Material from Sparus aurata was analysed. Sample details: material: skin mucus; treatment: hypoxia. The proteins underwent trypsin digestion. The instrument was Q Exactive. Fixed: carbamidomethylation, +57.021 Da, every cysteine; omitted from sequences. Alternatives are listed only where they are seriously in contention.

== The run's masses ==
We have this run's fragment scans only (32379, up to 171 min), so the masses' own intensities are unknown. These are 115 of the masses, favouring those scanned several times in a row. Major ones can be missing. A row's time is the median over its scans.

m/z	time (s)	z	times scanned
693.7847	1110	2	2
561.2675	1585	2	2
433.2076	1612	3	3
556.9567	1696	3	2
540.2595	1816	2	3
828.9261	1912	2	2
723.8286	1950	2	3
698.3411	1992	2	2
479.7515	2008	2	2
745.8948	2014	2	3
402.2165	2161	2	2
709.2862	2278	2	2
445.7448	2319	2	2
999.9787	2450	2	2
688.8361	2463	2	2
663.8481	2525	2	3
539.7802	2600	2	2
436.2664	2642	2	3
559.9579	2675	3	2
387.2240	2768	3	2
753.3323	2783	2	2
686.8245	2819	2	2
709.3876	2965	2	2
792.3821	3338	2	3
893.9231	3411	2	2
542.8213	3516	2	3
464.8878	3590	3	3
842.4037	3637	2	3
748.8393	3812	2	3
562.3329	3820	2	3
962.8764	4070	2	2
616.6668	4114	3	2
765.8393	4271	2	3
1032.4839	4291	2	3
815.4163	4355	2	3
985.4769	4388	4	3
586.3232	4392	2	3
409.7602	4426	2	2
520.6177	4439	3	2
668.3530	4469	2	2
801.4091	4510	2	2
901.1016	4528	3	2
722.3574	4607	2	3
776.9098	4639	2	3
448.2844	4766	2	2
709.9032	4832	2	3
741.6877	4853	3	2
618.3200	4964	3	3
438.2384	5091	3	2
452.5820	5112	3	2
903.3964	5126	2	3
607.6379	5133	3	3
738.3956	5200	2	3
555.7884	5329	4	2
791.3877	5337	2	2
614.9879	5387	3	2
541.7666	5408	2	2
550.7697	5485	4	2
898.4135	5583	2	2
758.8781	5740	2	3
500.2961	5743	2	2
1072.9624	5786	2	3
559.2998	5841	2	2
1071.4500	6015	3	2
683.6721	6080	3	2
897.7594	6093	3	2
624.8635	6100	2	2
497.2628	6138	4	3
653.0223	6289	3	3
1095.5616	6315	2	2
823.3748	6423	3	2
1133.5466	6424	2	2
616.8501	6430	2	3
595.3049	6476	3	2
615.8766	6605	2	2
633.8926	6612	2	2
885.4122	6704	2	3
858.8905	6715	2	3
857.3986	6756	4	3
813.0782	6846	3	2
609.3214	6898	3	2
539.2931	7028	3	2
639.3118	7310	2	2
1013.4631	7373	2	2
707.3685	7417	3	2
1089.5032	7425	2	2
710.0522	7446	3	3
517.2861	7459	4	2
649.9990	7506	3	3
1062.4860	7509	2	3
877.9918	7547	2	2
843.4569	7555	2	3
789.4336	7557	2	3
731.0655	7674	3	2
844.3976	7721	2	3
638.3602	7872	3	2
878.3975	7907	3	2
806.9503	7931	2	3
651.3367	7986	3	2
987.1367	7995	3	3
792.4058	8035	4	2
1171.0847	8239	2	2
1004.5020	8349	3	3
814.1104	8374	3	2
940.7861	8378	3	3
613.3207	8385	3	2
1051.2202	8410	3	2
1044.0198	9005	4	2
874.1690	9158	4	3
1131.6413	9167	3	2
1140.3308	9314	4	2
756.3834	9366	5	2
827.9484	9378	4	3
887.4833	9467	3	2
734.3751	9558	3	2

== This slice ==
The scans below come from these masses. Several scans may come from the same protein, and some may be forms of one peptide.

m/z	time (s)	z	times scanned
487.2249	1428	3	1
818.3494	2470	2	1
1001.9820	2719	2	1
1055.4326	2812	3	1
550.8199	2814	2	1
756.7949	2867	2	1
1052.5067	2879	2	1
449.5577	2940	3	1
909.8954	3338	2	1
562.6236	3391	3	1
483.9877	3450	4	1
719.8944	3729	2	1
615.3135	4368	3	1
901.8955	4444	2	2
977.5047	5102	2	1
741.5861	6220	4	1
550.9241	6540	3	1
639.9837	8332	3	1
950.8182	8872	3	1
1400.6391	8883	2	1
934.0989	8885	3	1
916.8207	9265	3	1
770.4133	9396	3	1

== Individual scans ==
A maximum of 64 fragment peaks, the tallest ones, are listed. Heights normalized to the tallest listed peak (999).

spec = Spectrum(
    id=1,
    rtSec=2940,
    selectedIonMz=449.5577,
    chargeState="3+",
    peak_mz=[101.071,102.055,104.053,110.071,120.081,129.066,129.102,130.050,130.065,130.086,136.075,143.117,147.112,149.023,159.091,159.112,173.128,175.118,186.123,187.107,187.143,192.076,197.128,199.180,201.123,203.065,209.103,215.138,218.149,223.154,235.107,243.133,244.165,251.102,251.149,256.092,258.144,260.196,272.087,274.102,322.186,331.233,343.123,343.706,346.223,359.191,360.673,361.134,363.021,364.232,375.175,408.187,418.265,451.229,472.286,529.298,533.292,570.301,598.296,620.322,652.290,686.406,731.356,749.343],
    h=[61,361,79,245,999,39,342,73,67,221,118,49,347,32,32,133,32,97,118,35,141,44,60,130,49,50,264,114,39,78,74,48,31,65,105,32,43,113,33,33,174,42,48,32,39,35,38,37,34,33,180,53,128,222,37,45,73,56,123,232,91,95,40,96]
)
Assignments:
- y1, 147.112
- y2, 260.196
- y3, 331.233
- y4, 418.265
- y5, 533.292
- y6, 620.322
- b2, 209.103
- b3, 322.186
- b4, 451.229
- b5, 598.296
- y1-18, 129.102
- y1-17, 130.086
- y4-17^2+, 201.123
- y5-18^2+, 258.144
- y7-18, 731.356
- a5, 570.301
- internal SD, 203.065
- internal LE-28, 215.138
- internal HL-28, 223.154
- internal LE, 243.133
- internal HL, 251.149
- internal DSA-18, 256.092
- internal DSA, 274.102
- internal SDSA, 361.134
- immonium E, 102.055
- immonium H, 110.071
- immonium F, 120.081
Peptide call: AHLEFESDSALK (0.99)
Protein: Ubiquitin carboxyl-terminal hydrolase (UCHL3, A0A2R2YUM4)

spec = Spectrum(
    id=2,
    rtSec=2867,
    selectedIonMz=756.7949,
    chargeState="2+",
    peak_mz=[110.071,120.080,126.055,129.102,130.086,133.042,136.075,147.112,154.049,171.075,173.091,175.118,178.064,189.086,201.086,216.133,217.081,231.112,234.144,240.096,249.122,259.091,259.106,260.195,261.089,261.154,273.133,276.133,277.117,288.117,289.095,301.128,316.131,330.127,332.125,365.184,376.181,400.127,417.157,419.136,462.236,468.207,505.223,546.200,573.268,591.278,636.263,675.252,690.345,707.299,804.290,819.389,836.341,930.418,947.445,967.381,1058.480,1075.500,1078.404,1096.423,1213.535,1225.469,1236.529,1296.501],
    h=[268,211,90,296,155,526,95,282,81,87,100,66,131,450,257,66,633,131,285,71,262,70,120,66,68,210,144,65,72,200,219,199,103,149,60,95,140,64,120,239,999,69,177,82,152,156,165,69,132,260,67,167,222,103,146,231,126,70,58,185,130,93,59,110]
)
Assignments:
- y1, 147.112
- y2, 261.154
- y3, 376.181
- y4, 505.223
- y5, 636.263
- y6, 707.299
- y7, 836.341
- y8, 967.381
- y9, 1096.423
- y10, 1225.469
- y11, 1296.501
- b2, 217.081
- b3, 288.117
- b4, 417.157
- b5, 546.200
- y1-18, 129.102
- y1-17, 130.086
- y9-18, 1078.404
- a2, 189.086
- internal EAE, 330.127
- internal MEA, 332.125
Peptide call: SEAEEMEAMEDNK (0.99)
Protein: Heat shock protein 4a (HSPA4, A0A671TS23)
Probable co-eluting peptide: EFCQQEVEPMSK [z=2] - y2 234.144, b2 277.117, y3 365.184, y4 462.236, y5 591.278, y6 690.345, y7 819.389, y8 947.445, y9 1075.500

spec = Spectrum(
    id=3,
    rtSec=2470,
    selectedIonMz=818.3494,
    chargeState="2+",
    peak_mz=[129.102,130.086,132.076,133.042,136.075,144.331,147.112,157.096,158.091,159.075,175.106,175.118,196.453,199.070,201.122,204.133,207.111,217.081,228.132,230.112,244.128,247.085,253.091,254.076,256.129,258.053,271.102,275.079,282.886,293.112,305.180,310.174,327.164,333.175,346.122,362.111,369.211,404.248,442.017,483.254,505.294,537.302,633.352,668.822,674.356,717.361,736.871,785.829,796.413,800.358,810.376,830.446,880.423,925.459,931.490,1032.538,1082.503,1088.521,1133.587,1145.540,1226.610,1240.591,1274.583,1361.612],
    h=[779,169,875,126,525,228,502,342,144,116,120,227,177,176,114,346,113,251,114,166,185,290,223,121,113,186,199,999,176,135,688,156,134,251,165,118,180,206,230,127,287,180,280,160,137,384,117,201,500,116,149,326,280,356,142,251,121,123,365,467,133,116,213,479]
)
Assignments:
- y1, 147.112
- y2, 204.133
- y3, 305.180
- y4, 404.248
- y5, 505.294
- y6, 633.352
- y7, 796.413
- y8, 925.459
- y9, 1088.521
- y10, 1145.540
- y11, 1274.583
- y12, 1361.612
- b2, 275.079
- b3, 362.111
- y1-18, 129.102
- y1-17, 130.086
- b2-17, 258.053
- a2, 247.085
- internal TG, 159.075
- internal SE-18, 199.070
- internal TV, 201.122
- internal SE, 217.081
- internal QT, 230.112
- internal YE, 293.112
- immonium C(cam), 133.042
- immonium Y, 136.075
Peptide call: NCSEGYEYQTVTGK (0.99)
Protein: Uncharacterized protein (A0A671UBK6)

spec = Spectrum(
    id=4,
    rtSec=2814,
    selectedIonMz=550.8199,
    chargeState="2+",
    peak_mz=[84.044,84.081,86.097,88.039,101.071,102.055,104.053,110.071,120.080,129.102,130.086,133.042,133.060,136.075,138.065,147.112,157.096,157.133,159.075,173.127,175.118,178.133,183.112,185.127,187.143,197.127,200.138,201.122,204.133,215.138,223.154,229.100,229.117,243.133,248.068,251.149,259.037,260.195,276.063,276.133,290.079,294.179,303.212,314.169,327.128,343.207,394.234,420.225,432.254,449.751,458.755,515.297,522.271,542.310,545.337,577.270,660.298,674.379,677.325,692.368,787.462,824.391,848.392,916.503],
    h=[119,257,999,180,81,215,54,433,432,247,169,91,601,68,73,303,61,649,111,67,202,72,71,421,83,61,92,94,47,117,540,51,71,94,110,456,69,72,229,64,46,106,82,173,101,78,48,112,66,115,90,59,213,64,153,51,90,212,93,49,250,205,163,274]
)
Assignments:
- y1, 147.112
- y2, 303.212
- y3, 432.254
- y4, 545.337
- y5, 674.379
- y6, 787.462
- y6^2+, 394.234
- y7, 916.503
- y7^2+, 458.755
- y8^2+, 515.297
- b2, 185.127
- b3, 314.169
- y1-18, 129.102
- y1-17, 130.086
- y7-18^2+, 449.751
- a2, 157.133
- immonium E-18, 84.044
- immonium K-17, 84.081
- immonium L/I, 86.097
- immonium E, 102.055
Peptide call: ALELELERK (0.99)
Protein: Moesin a (MSN, A0A671WQX7)

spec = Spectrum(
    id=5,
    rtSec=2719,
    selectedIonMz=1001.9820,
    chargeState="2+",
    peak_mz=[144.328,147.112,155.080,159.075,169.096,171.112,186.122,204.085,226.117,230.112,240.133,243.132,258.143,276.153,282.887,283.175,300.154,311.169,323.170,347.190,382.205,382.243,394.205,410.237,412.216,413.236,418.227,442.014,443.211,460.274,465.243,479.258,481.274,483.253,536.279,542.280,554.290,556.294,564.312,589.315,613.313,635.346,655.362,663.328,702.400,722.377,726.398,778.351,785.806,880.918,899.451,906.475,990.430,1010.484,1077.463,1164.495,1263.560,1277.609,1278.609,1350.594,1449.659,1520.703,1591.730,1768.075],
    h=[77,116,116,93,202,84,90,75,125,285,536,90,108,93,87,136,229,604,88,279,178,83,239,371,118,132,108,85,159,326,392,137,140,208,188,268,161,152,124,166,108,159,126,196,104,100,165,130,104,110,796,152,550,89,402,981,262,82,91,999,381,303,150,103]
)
Assignments:
- y1, 147.112
- y2, 276.153
- y3, 347.190
- y4, 418.227
- y7, 663.328
- y8, 778.351
- y10, 990.430
- y11, 1077.463
- y12, 1164.495
- y13, 1263.560
- y14, 1350.594
- y15, 1449.659
- y16, 1520.703
- y17, 1591.730
- b5, 412.216
- b6, 483.253
- b7, 554.290
- y2-18, 258.143
- b2-18, 155.080
- b3-18, 226.117
- b4-18, 323.170
- b5-18, 394.205
- b6-18, 465.243
- b7-18, 536.279
- b8-18, 635.346
- b9-18, 722.377
- internal SA, 159.075
- internal AP, 169.096
- internal AV, 171.112
- internal SAA, 230.112
- internal APA, 240.133
- internal APAA, 311.169
- internal PAAAV, 410.237
Peptide call: ATAPAAAVSVSSPDDSSAAAEK (0.99)
Protein: PYM homolog 1, exon junction complex associated factor (PYM1, A0A671U422)

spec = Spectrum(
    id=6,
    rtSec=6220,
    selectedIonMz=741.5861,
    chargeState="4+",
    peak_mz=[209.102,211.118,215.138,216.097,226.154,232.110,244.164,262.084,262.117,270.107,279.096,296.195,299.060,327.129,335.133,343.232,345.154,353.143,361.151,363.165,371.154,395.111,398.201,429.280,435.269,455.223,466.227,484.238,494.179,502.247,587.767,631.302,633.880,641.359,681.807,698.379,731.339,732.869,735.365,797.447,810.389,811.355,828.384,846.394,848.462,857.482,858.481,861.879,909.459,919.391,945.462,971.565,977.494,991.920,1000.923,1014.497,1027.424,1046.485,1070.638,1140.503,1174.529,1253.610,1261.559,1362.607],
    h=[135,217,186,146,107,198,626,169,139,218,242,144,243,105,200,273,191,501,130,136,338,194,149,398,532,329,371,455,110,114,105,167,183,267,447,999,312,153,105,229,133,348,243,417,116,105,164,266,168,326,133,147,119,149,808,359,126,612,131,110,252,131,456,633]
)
Assignments:
- y2, 244.164
- y4, 429.280
- y6, 641.359
- y7, 698.379
- y8, 797.447
- y10, 1014.497
- y11, 1174.529
- y11^2+, 587.767
- y12, 1261.559
- y13, 1362.607
- y13^2+, 681.807
- y14^2+, 731.339
- y15^2+, 811.355
- y16^2+, 861.879
- y17^2+, 919.391
- y18^2+, 1000.923
- b5, 502.247
- y2-18, 226.154
- y18-18^2+, 991.920
- b3-18, 270.107
- b4-18, 371.154
- b5-18, 484.238
- b6-18, 631.302
- b8-18, 846.394
- b9-18, 945.462
- internal TL, 215.138
- internal NT, 216.097
- internal TC, 262.084
- internal FN, 262.117
- internal YD, 279.096
- internal GPDG, 327.129
- internal FNT-18, 345.154
- internal TCV, 361.151
- internal FNT, 363.165
- internal PDGK, 398.201
Peptide call: EGTTLFNTVYDTCVTSCGCVGPDGKPK (0.99)
Protein: Uncharacterized protein (A0A671UBK6)
Probable co-eluting peptide: ARFEELNADLFR [z=2] - y3 435.269, y7 848.462, y8 977.494, b9 1046.485, y10 1253.610

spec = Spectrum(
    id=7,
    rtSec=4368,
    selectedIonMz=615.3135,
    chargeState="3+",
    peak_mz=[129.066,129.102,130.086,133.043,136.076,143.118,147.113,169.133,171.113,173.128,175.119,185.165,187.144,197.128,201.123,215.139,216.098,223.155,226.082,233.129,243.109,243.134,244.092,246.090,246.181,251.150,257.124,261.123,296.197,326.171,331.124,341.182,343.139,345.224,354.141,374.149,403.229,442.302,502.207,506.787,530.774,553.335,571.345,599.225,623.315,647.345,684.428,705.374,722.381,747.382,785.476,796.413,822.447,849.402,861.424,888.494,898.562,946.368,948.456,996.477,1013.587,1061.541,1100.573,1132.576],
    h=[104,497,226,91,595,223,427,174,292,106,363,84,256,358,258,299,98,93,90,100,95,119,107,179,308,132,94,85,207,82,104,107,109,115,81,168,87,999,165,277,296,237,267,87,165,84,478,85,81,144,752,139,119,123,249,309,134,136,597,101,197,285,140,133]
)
Assignments:
- y1, 147.113
- y2, 246.181
- y3^2+, 173.128
- y4, 442.302
- y5, 571.345
- y6, 684.428
- y7, 785.476
- y8, 898.562
- y9, 1013.587
- b2, 246.090
- b3, 374.149
- b4, 502.207
- b8, 946.368
- y1-18, 129.102
- y1-17, 130.086
- y5-18, 553.335
- b5-17, 599.225
- internal PVV, 296.197
- internal EPV, 326.171
- internal SQD, 331.124
Peptide call: MNQQNSQDLTLEPVVK (0.99)
Protein: Heat shock protein 4a (HSPA4, A0A671TS23)
Probable co-eluting peptide: LHVSDAVQFSDANSISR [z=3] - y1 175.119, b2 251.150, b6 623.315, y6 647.345, b7 722.381, y8 849.402, y9 996.477

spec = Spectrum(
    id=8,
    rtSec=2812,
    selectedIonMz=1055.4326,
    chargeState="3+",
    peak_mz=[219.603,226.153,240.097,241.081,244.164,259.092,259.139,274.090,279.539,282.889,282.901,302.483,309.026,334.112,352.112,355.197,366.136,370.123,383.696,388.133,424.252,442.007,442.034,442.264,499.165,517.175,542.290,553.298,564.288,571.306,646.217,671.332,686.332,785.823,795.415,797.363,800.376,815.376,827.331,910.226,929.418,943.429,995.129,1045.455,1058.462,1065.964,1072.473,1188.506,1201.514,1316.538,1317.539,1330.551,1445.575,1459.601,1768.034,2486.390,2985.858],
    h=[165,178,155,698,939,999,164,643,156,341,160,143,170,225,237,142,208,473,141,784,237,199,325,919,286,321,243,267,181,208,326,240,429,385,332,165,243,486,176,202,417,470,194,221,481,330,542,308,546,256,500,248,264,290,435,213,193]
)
Assignments: -
Peptide call: no reliable match
Several fragments fit a peptide of similar m/z: AAAAKEEEEEEEEEEEEEEQEDEPTPK [z=3] - y2 244.164, y4 442.264, b6 542.290, y5 571.306, b7 671.332, y6 686.332, b8 800.376, y7 815.376, b9 929.418, b10 1058.462, y9 1072.473, y10 1201.514, y12 1459.601

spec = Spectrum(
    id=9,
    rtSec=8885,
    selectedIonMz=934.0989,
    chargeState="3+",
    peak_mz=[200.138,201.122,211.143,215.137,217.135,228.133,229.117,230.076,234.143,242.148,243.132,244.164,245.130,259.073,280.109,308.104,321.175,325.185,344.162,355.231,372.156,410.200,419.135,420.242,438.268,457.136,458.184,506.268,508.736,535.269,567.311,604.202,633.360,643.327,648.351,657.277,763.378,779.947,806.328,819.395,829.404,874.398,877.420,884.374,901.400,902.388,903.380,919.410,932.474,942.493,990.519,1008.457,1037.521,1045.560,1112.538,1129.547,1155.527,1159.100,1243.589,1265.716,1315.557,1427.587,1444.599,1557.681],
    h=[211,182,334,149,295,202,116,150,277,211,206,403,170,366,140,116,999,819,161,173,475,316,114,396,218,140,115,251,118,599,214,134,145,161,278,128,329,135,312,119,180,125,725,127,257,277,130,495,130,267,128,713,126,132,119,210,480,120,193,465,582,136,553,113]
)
Assignments:
- y2, 234.143
- y3, 321.175
- y4, 420.242
- y5, 535.269
- y6, 648.351
- y7, 763.378
- y8, 877.420
- y9, 1008.457
- y10, 1155.527
- y11, 1315.557
- y12, 1444.599
- y13, 1557.681
- b2, 245.130
- b8, 806.328
- b9, 919.410
- b11, 1129.547
- b12, 1243.589
- b9-18, 901.400
- b9-17, 902.388
- a2, 217.135
- internal LN-28, 200.138
- internal DL-28, 201.122
- internal LP, 211.143
- internal IE-28, 215.137
- internal LN, 228.133
- internal DL, 229.117
- internal ND, 230.076
- internal IE, 243.132
- internal CF-28, 280.109
- internal CF, 308.104
- internal PLN, 325.185
- internal LPLN, 438.268
- internal NDID, 458.184
- internal PLNIE, 567.311
Peptide call: LMSANSSDLPLNIECFMNDIDVSSK (0.99)
Protein: Heat shock protein 4a (HSPA4, A0A671TS23)

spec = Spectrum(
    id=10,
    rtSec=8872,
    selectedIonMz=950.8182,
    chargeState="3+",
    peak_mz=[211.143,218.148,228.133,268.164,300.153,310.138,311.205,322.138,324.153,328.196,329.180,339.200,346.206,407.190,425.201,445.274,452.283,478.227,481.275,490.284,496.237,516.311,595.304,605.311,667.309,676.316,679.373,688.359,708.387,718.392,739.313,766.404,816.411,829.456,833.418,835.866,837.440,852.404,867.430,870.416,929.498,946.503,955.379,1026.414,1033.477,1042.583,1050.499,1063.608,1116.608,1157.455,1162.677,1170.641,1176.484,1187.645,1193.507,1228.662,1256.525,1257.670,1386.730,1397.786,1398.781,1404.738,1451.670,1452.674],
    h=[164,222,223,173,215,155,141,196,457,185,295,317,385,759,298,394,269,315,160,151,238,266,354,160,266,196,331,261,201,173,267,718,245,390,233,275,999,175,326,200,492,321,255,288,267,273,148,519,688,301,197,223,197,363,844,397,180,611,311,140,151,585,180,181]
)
Assignments:
- y2, 218.148
- y3, 346.206
- y4, 445.274
- y5, 516.311
- y6, 679.373
- y7, 766.404
- y8, 837.440
- y10, 1063.608
- y11, 1162.677
- y16^2+, 829.456
- b3, 300.153
- b8, 870.416
- b9, 1033.477
- b10, 1193.507
- y3-18, 328.196
- y3-17, 329.180
- b8-18, 852.404
- b10-17, 1176.484
- internal ASY, 322.138
- internal PPE, 324.153
- internal PPET, 425.201
- internal PPETA, 496.237
- internal PPETAV, 595.304
Peptide call: EGILNDDIYCPPETAVLLASYAVQAK (0.90)
Protein: Moesin a (MSN, A0A671WQX7)
Probable co-eluting peptide: MVLHGGGPATEAETMLVMASESMDQMK [z=3] - y8 955.379, y9 1026.414, b11 1050.499, y10 1157.455, y11 1256.525

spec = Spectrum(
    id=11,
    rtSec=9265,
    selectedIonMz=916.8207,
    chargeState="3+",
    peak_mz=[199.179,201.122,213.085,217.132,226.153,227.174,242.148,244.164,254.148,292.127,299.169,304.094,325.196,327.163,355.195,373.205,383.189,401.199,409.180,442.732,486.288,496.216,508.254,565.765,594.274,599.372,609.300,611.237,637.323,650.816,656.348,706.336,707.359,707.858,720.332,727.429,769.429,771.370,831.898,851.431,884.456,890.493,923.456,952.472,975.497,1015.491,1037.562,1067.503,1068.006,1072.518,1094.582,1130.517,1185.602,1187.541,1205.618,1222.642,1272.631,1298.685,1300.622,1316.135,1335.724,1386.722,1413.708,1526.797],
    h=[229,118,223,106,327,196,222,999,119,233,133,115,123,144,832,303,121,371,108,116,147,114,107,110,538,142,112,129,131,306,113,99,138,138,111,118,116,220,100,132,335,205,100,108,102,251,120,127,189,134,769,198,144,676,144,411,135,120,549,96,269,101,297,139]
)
Assignments:
- y2, 244.164
- y3, 373.205
- y4, 486.288
- y5, 599.372
- y6, 727.429
- y7, 890.493
- y8, 1037.562
- y9, 1094.582
- y10, 1222.642
- y11, 1335.724
- b2, 213.085
- b7, 771.370
- b8, 884.456
- b8^2+, 442.732
- b9, 1015.491
- b9^2+, 508.254
- b10, 1130.517
- b10^2+, 565.765
- b11, 1187.541
- b11^2+, 594.274
- b12, 1300.622
- b12^2+, 650.816
- b13, 1413.708
- b13^2+, 707.359
- b14, 1526.797
- y2-18, 226.153
- y3-18, 355.195
- y10-17, 1205.618
- a12, 1272.631
- internal LL-28, 199.179
- internal LL, 227.174
- internal LQ, 242.148
- internal YQ, 292.127
- internal LQG, 299.169
- internal MDG, 304.094
- internal PAR, 325.196
- internal QGFY, 496.216
- internal PARYPA, 656.348
- b13^2+ M+1, 707.858
Peptide call: DPARYPALMDGLLLQGFYQLLEPK (0.99)
Protein: ATPase H+ transporting V1 subunit E1b (atp6v1e1b, A0A671VVI6)

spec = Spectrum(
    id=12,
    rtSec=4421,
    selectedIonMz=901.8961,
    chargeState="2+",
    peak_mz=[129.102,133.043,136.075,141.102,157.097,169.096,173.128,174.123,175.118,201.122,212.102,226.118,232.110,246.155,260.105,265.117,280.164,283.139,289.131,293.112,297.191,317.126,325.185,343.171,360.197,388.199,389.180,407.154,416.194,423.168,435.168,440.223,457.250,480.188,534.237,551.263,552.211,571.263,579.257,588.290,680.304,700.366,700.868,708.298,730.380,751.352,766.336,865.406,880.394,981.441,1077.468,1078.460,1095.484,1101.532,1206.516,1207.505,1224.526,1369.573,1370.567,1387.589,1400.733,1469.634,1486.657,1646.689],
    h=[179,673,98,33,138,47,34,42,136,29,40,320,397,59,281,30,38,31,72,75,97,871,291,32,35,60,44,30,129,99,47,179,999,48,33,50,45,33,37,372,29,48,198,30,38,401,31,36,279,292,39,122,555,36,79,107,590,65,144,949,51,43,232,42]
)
Assignments:
- y1, 175.118
- y2, 246.155
- y3, 360.197
- y4, 457.250
- y5, 588.290
- y6, 751.352
- y7, 880.394
- y8, 981.441
- y9, 1095.484
- y10, 1224.526
- y11, 1387.589
- y12, 1486.657
- y13, 1646.689
- b2, 157.097
- b3, 317.126
- b4, 416.194
- b5, 579.257
- b6, 708.298
- y3-17, 343.171
- y4-17, 440.223
- y5-17, 571.263
- y9-18, 1077.468
- y9-17, 1078.460
- y10-18, 1206.516
- y10-17, 1207.505
- y11-18, 1369.573
- y11-17, 1370.567
- y12-17, 1469.634
- a2, 129.102
- a3, 289.131
- a4, 388.199
- a5, 551.263
- a6, 680.304
- internal PN, 212.102
- internal VC-28, 232.110
- internal VC, 260.105
- internal YE-28, 265.117
- internal PNA, 283.139
- internal YE, 293.112
- internal YEN, 407.154
- internal CVY, 423.168
- internal CVYE, 552.211
- immonium C(cam), 133.043
- immonium Y, 136.075
Peptide call: GVCVYENTEYMPNAR (0.99)
Protein: Uncharacterized protein (A0A671UBK6)

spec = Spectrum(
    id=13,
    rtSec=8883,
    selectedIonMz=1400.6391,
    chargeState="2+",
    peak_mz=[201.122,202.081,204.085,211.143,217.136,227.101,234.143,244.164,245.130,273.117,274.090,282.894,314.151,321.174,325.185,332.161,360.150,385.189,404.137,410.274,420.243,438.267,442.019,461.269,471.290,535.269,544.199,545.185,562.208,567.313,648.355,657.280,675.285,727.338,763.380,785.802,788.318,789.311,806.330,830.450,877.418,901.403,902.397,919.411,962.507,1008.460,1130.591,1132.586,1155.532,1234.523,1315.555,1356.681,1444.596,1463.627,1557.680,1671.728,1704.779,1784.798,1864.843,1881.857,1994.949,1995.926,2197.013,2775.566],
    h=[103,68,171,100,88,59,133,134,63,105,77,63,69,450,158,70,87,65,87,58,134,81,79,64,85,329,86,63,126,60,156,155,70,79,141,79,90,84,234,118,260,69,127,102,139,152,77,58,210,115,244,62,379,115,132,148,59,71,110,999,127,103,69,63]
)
Same neutral mass as scan 9, at another charge and at about the same time. Recurring here: that scan's y6, y7, y8, y9, y10, y11, y12 and y13.
Assignments:
- y2, 234.143
- y3, 321.174
- y4, 420.243
- y5, 535.269
- y6, 648.355
- y7, 763.380
- y8, 877.418
- y9, 1008.460
- y10, 1155.532
- y11, 1315.555
- y12, 1444.596
- y13, 1557.680
- y14, 1671.728
- y15, 1784.798
- y16, 1881.857
- y17, 1994.949
- y19, 2197.013
- b2, 245.130
- b3, 332.161
- b8, 806.330
- b9, 919.411
- b13, 1356.681
- y16-17, 1864.843
- b3-18, 314.151
- b4-18, 385.189
- b8-18, 788.318
- b8-17, 789.311
- b9-18, 901.403
- b9-17, 902.397
- a2, 217.136
- internal NS, 202.081
- internal LP, 211.143
- internal SAN, 273.117
- internal PLN, 325.185
- internal SANS, 360.150
- internal NSSD, 404.137
- internal LPLN, 438.267
- internal PLNIE, 567.313
- internal PLNIEC, 727.338
Peptide call: LMSANSSDLPLNIECFMNDIDVSSK (0.99)
Protein: Heat shock protein 4a (HSPA4, A0A671TS23)

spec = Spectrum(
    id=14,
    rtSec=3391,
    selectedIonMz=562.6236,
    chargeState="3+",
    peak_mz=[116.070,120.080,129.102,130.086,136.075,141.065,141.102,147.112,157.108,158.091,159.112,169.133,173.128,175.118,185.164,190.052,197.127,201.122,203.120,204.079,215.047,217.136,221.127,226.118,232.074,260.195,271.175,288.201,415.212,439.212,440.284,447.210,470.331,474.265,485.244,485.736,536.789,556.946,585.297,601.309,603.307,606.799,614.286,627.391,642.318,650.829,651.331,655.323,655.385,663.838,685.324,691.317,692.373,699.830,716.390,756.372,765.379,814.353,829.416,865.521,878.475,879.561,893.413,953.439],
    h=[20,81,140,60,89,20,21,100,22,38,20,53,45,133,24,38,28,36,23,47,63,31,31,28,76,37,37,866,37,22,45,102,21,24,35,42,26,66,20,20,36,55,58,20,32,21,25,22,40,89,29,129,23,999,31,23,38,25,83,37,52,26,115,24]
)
Assignments:
- y1, 175.118
- y2, 288.201
- y4, 474.265
- y5, 603.307
- y6, 716.390
- y9^2+, 536.789
- y10^2+, 601.309
- y13^2+, 765.379
- b4, 485.244
- b5, 614.286
- b6, 685.324
- b8^2+, 485.736
- b10^2+, 606.799
- b11^2+, 642.318
- b12^2+, 699.830
- b13^2+, 756.372
- y1-18, 157.108
- y1-17, 158.091
- y2-17, 271.175
- y5-18, 585.297
- b8-17, 953.439
- b12-17^2+, 691.317
- precursor-17^3+, 556.946
Peptide call: RAQEEAERLEADLR (0.99)
Protein: Moesin a (MSN, A0A671WQX7)

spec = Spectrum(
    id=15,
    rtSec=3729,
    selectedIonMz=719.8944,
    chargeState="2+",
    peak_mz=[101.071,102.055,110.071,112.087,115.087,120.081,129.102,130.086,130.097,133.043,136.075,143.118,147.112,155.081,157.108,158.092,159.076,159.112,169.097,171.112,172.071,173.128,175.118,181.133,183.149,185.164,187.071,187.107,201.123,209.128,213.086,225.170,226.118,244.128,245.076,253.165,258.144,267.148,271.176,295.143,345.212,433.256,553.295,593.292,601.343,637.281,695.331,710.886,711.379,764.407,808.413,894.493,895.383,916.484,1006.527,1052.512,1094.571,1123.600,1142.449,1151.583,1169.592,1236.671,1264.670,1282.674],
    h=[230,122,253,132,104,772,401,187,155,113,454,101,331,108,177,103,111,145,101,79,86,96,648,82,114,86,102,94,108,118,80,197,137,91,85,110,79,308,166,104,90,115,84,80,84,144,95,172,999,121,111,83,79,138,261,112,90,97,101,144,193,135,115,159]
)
Assignments:
- y1, 175.118
- y9, 1006.527
- y10, 1169.592
- y11, 1282.674
- b3, 433.256
- b5, 601.343
- b6, 764.407
- b9, 1052.512
- b10, 1151.583
- b11, 1264.670
- y1-18, 157.108
- y1-17, 158.092
- y2-17, 271.176
- b2-17, 253.165
- a11, 1236.671
- precursor-18^2+, 710.886
- precursor-17^2+, 711.379
- immonium R-17, 112.087
- immonium Y, 136.075
Peptide call: RIYPAYSNSVLR (0.99)
Protein: Uncharacterized protein (A0A671UBK6)

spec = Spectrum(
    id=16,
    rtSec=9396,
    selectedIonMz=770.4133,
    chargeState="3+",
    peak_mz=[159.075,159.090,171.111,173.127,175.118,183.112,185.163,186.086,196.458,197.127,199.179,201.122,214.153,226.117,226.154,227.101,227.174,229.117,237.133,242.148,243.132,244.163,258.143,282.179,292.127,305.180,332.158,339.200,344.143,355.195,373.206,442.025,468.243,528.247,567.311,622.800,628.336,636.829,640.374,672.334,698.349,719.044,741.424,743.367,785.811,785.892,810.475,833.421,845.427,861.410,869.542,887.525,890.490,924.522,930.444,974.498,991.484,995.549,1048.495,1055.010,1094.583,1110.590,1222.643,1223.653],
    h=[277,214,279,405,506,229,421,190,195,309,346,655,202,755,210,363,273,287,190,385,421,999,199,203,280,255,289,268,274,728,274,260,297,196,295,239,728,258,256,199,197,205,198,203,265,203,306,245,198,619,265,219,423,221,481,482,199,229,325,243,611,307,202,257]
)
Against scan 11, the neutral mass is about 439.22 Da lighter. Shared peaks include scan 11's y2, y3, y7, y9 and y10. Shifted by that mass: that scan's b12 to 861.410 (b8 here), b13 to 974.498 (b9 here).
Assignments:
- y2, 244.163
- y3, 373.206
- y7, 890.490
- y9, 1094.583
- y10, 1222.643
- b3, 332.158
- b8, 861.410
- b9, 974.498
- y2-18, 226.154
- y3-18, 355.195
- a8, 833.421
- internal PAL, 282.179
- internal PALMD, 528.247
- y10 M+1, 1223.653
Peptide call: YPALMDGLLLQGFYQLLEPK (0.90)
Protein: ATPase H+ transporting V1 subunit E1b (atp6v1e1b, A0A671VVI6)

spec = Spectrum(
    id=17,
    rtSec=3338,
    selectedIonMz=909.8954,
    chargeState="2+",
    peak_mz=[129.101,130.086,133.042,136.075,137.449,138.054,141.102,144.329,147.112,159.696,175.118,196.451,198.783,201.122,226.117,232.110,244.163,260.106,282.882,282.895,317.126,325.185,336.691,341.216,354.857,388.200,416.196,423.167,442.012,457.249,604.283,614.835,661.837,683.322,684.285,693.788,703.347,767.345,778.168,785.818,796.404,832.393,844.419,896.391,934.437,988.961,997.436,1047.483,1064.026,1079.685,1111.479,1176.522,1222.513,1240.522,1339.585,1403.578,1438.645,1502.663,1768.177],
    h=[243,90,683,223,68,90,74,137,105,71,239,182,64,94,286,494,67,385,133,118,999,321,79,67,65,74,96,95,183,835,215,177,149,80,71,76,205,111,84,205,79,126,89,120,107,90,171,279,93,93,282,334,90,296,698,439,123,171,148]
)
Against scan 12, the neutral mass is about 16.00 Da heavier. The peaks in common include that scan's b3, b4, y1 and y4. Shifted by that mass: that scan's y5 to 604.283, y6 to 767.345, y7 to 896.391, y8 to 997.436, y9 to 1111.479.
Assignments:
- y1, 175.118
- y4, 457.249
- y5, 604.283
- y6, 767.345
- y7, 896.391
- y8, 997.436
- y9, 1111.479
- y10, 1240.522
- y11, 1403.578
- y12, 1502.663
- b3, 317.126
- b4, 416.196
- y6-64, 703.347
- y7-64, 832.393
- y9-64, 1047.483
- y10-64, 1176.522
- y10-18, 1222.513
- y11-64, 1339.585
- y11-17^2+, 693.788
- y12-64, 1438.645
- a2, 129.101
- a4, 388.200
- internal CVY, 423.167
- immonium C(cam), 133.042
- immonium Y, 136.075
Peptide call: GVCVYENTEYM[Oxidation]PNAR (0.99)
Protein: Uncharacterized protein (A0A671UBK6)

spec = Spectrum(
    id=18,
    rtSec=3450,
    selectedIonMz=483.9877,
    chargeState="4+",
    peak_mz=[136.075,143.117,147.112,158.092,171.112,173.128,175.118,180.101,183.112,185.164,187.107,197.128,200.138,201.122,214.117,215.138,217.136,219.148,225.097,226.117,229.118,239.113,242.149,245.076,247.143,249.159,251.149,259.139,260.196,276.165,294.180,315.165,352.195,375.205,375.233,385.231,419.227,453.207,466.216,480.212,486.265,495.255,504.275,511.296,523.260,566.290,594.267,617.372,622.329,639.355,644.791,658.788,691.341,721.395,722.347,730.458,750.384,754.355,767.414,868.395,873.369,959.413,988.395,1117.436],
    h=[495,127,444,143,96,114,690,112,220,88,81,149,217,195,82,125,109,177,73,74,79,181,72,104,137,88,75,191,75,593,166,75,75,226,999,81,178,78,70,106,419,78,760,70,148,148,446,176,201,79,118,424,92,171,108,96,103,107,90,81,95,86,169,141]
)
Assignments:
- y1, 175.118
- y2, 276.165
- y3, 375.233
- y4, 504.275
- b2, 200.138
- b3, 315.165
- b8, 959.413
- b8^2+, 480.212
- b10^2+, 594.267
- b11^2+, 658.788
- y1-17, 158.092
- y2-17, 259.139
- y4-18, 486.265
- b2-17, 183.112
- internal VT-28, 173.128
- internal VT, 201.122
- internal SH, 225.097
- internal LD, 229.118
- internal DE, 245.076
- internal HL, 251.149
- internal SHLD, 453.207
- immonium Y, 136.075
Peptide call: AKDEQYSHLDELEVTR (0.99)
Protein: Heat shock protein 4a (HSPA4, A0A671TS23)

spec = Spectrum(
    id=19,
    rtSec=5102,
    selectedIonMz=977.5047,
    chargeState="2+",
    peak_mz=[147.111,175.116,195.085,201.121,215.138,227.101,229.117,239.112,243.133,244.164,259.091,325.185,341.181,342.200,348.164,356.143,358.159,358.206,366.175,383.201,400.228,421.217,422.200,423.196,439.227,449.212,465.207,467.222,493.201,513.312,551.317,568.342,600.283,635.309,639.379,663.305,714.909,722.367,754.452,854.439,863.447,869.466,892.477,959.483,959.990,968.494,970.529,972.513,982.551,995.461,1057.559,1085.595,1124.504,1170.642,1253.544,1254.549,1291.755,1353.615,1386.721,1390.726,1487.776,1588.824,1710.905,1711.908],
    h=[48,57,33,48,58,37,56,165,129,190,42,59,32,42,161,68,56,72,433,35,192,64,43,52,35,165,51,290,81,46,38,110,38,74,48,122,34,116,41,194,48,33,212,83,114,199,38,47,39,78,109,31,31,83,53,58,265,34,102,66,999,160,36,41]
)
Assignments:
- y1, 175.116
- y3, 400.228
- y4, 513.312
- y6, 754.452
- y8, 970.529
- y9, 1057.559
- y10, 1170.642
- y12, 1390.726
- y13, 1487.776
- y14, 1588.824
- y15^2+, 863.447
- b2, 229.117
- b3, 366.175
- b4, 467.222
- y3-17, 383.201
- y15-18^2+, 854.439
- b3-18, 348.164
- b4-18, 449.212
- a2, 201.121
- a4, 439.227
- precursor-18^2+, 968.494
- internal HT, 239.112
Peptide call: EVHTPGYLSSEQLLPQR (0.99)
Protein: Moesin a (MSN, A0A671WQX7)
Probable co-eluting peptide: VAPEEHPVLLTEAPLNPK [z=2] - y1 147.111, y2 244.164, y3 358.206, y5 568.342, y6 639.379, b6 663.305, y8 869.466, b9 972.513, y9 982.551, b10 1085.595, y12 1291.755, b13 1386.721, b16 1710.905

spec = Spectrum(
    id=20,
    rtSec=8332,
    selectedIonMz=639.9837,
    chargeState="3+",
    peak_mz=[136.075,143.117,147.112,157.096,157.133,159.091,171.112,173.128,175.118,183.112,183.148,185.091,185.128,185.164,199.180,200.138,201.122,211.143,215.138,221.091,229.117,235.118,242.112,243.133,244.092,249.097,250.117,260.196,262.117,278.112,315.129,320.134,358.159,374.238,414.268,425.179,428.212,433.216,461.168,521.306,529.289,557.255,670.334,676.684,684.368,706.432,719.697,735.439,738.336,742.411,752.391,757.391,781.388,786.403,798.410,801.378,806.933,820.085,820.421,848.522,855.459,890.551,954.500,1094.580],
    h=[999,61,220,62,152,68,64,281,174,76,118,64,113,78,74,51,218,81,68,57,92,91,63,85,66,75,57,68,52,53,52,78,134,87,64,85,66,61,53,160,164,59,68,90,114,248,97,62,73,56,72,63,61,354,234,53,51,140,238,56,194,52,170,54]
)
Assignments:
- y1, 147.112
- y2, 260.196
- y3, 374.238
- y4, 521.306
- y5, 684.368
- y6, 798.410
- y8, 954.500
- b2, 185.128
- b4, 428.212
- b6, 670.334
- b7, 801.378
- y6-17, 781.388
- a2, 157.133
- internal AQD, 315.129
- internal DLE, 358.159
- internal NYF, 425.179
- immonium Y, 136.075
Peptide call: IAQDLEMYGVNYFNIK (0.99)
Protein: Moesin a (MSN, A0A671WQX7)

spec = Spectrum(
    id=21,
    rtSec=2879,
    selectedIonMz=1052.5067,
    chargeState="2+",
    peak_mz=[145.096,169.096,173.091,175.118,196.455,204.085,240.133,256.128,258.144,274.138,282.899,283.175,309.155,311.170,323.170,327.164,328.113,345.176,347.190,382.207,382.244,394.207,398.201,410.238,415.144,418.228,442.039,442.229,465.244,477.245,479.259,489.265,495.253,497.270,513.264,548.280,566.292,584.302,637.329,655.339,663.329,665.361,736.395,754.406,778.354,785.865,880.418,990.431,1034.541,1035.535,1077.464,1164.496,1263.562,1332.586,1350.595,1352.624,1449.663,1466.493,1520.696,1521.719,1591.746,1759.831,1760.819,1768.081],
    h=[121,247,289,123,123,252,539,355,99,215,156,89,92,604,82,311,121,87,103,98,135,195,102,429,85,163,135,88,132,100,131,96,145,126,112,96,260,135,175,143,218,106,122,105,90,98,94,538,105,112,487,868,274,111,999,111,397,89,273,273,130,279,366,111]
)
Relative to scan 5, this peptide measures about 101.05 Da heavier. The peaks in common include scan 5's y10, y11, y12, y13, y14, y15, y16 and y17. Moved by the same mass: that scan's b5 to 513.264 (b6 here), b6 to 584.302 (b7 here), b7 to 655.339 (b8 here).
Assignments:
- y3, 347.190
- y4, 418.228
- y5, 489.265
- y7, 663.329
- y8, 778.354
- y10, 990.431
- y11, 1077.464
- y12, 1164.496
- y13, 1263.562
- y14, 1350.595
- y15, 1449.663
- y16, 1520.696
- y17, 1591.746
- y19, 1759.831
- y19^2+, 880.418
- b2, 173.091
- b3, 274.138
- b4, 345.176
- b5, 442.229
- b6, 513.264
- b7, 584.302
- b8, 655.339
- b9, 754.406
- y2-18, 258.144
- y14-18, 1332.586
- b3-18, 256.128
- b4-18, 327.164
- b6-18, 495.253
- b7-18, 566.292
- b8-18, 637.329
- b9-18, 736.395
- a2, 145.096
- internal AP, 169.096
- internal APA, 240.133
- internal APAA, 311.170
- internal PDD, 328.113
- internal PAAAV, 410.238
- internal SPDD, 415.144
- internal PAAAVS, 497.270
Peptide call: TATAPAAAVSVSSPDDSSAAAEK (0.99)
Protein: PYM homolog 1, exon junction complex associated factor (PYM1, A0A671U422)

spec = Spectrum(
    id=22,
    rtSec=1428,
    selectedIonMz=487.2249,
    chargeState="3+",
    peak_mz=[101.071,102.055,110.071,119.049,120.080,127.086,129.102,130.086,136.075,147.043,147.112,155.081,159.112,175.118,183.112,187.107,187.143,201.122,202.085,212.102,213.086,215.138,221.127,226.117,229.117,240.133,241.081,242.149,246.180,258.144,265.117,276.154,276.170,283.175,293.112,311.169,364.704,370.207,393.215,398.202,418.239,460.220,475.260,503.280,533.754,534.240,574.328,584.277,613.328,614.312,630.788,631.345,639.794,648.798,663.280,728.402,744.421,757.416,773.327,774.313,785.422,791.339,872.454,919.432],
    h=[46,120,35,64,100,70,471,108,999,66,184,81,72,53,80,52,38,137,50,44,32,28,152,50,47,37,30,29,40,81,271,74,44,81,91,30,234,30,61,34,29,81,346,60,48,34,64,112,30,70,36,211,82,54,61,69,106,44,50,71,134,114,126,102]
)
Assignments:
- y1, 147.112
- y2, 276.154
- y4, 534.240
- y5, 663.280
- y6, 791.339
- y7, 919.432
- y7^2+, 460.220
- y8^2+, 533.754
- y9^2+, 584.277
- y10^2+, 648.798
- b2, 293.112
- y1-18, 129.102
- y1-17, 130.086
- y2-18, 258.144
- y6-18, 773.327
- y6-17, 774.313
- y10-18^2+, 639.794
- a2, 265.117
- internal FK, 276.170
- immonium Q, 101.071
- immonium E, 102.055
- immonium F, 120.080
- immonium Y, 136.075
Peptide call: YETFKQEEEEK (0.99)
Protein: Ubiquitin carboxyl-terminal hydrolase (UCHL3, A0A2R2YUM4)
Probable co-eluting peptide: VSGPGVGSGVR [z=2] - y1 175.118, b2 187.107, b5 398.202, y4 418.239, y5 475.260, y6 574.328, y7 631.345, y8 728.402, y9 785.422, y10 872.454

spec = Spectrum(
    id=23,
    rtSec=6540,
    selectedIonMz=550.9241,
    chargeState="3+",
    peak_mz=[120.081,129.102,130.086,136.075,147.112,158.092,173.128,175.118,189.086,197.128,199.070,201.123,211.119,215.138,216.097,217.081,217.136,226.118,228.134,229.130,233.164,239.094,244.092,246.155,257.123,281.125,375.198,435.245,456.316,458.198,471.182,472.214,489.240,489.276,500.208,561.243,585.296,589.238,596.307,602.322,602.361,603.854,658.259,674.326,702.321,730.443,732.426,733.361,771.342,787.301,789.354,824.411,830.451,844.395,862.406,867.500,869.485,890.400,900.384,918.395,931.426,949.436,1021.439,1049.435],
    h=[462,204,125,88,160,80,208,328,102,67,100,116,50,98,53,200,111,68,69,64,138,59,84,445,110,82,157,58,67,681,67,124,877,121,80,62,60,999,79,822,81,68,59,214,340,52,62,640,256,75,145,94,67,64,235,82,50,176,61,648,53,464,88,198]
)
Assignments:
- y1, 175.118
- y2, 246.155
- y3, 375.198
- y4, 489.240
- y5, 602.322
- y6, 733.361
- y7, 862.406
- y8, 949.436
- b4, 458.198
- b5, 589.238
- b6, 702.321
- b7, 789.354
- b8, 918.395
- b9, 1049.435
- y1-17, 158.092
- y2-17, 229.130
- y4-17, 472.214
- y5-17, 585.296
- y7-18, 844.395
- y8-18, 931.426
- b2-17, 211.119
- b7-18, 771.342
- b8-18, 900.384
- a5, 561.243
- a6, 674.326
- a8, 890.400
- a9, 1021.439
- internal IS-28, 173.128
- internal SE-28, 189.086
- internal SE-18, 199.070
- internal IS, 201.123
- internal NE-28, 216.097
- internal SE, 217.081
- internal LN, 228.134
- internal NE, 244.092
Peptide call: ARDDMISEMLNEAR (0.99)
Protein: ATPase H+ transporting V1 subunit E1b (atp6v1e1b, A0A671VVI6)

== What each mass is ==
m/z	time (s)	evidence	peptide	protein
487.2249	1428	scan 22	YETFKQEEEEK	UCHL3
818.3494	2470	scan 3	NCSEGYEYQTVTGK	Uncharacterized protein (A0A671UBK6)
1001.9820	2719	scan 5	ATAPAAAVSVSSPDDSSAAAEK	PYM1
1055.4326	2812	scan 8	not assigned	-
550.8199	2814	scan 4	ALELELERK	MSN
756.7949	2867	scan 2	SEAEEMEAMEDNK	HSPA4
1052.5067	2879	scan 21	TATAPAAAVSVSSPDDSSAAAEK	PYM1
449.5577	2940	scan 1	AHLEFESDSALK	UCHL3
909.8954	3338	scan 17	GVCVYENTEYM[Oxidation]PNAR	Uncharacterized protein (A0A671UBK6)
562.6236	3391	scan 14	RAQEEAERLEADLR	MSN
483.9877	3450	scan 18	AKDEQYSHLDELEVTR	HSPA4
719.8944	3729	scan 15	RIYPAYSNSVLR	Uncharacterized protein (A0A671UBK6)
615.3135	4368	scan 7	MNQQNSQDLTLEPVVK	HSPA4
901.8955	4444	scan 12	GVCVYENTEYMPNAR	Uncharacterized protein (A0A671UBK6)
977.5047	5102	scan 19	EVHTPGYLSSEQLLPQR	MSN
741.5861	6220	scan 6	EGTTLFNTVYDTCVTSCGCVGPDGKPK	Uncharacterized protein (A0A671UBK6)
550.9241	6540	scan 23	ARDDMISEMLNEAR	atp6v1e1b
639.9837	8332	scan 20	IAQDLEMYGVNYFNIK	MSN
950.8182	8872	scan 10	EGILNDDIYCPPETAVLLASYAVQAK	MSN
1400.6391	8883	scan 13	LMSANSSDLPLNIECFMNDIDVSSK	HSPA4
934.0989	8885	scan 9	LMSANSSDLPLNIECFMNDIDVSSK	HSPA4
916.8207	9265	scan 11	DPARYPALMDGLLLQGFYQLLEPK	atp6v1e1b
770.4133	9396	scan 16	YPALMDGLLLQGFYQLLEPK	atp6v1e1b

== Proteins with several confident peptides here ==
- Scans 1 and 22: 2 peptides of Ubiquitin carboxyl-terminal hydrolase (UCHL3, A0A2R2YUM4). These scans cover residues 62-72 and 109-120 of its 232 residues.
- Scans 2, 7, 9, 13 and 18: 4 peptides of Heat shock protein 4a (HSPA4, A0A671TS23). These scans cover residues 276-300, 542-554, 716-731 and 747-762 of its 837 residues.
- Scans 3, 6, 12, 15 and 17: 4 peptides of Uncharacterized protein (A0A671UBK6). These scans cover residues 228-239, 458-484, 577-591 and 843-856 of its 1041 residues.
- Scans 4, 10, 14, 19 and 20: 5 peptides of Moesin a (MSN, A0A671WQX7). These scans cover residues 124-149, 156-172, 210-225 and 388-410 of its 595 residues.
- Scans 5 and 21: 2 peptides of PYM homolog 1, exon junction complex associated factor (PYM1, A0A671U422). These scans cover residues 136-158 of its 212 residues.
- Scans 11, 16 and 23: 3 peptides of ATPase H+ transporting V1 subunit E1b (atp6v1e1b, A0A671VVI6). These scans cover residues 126-139 and 148-171 of its 266 residues.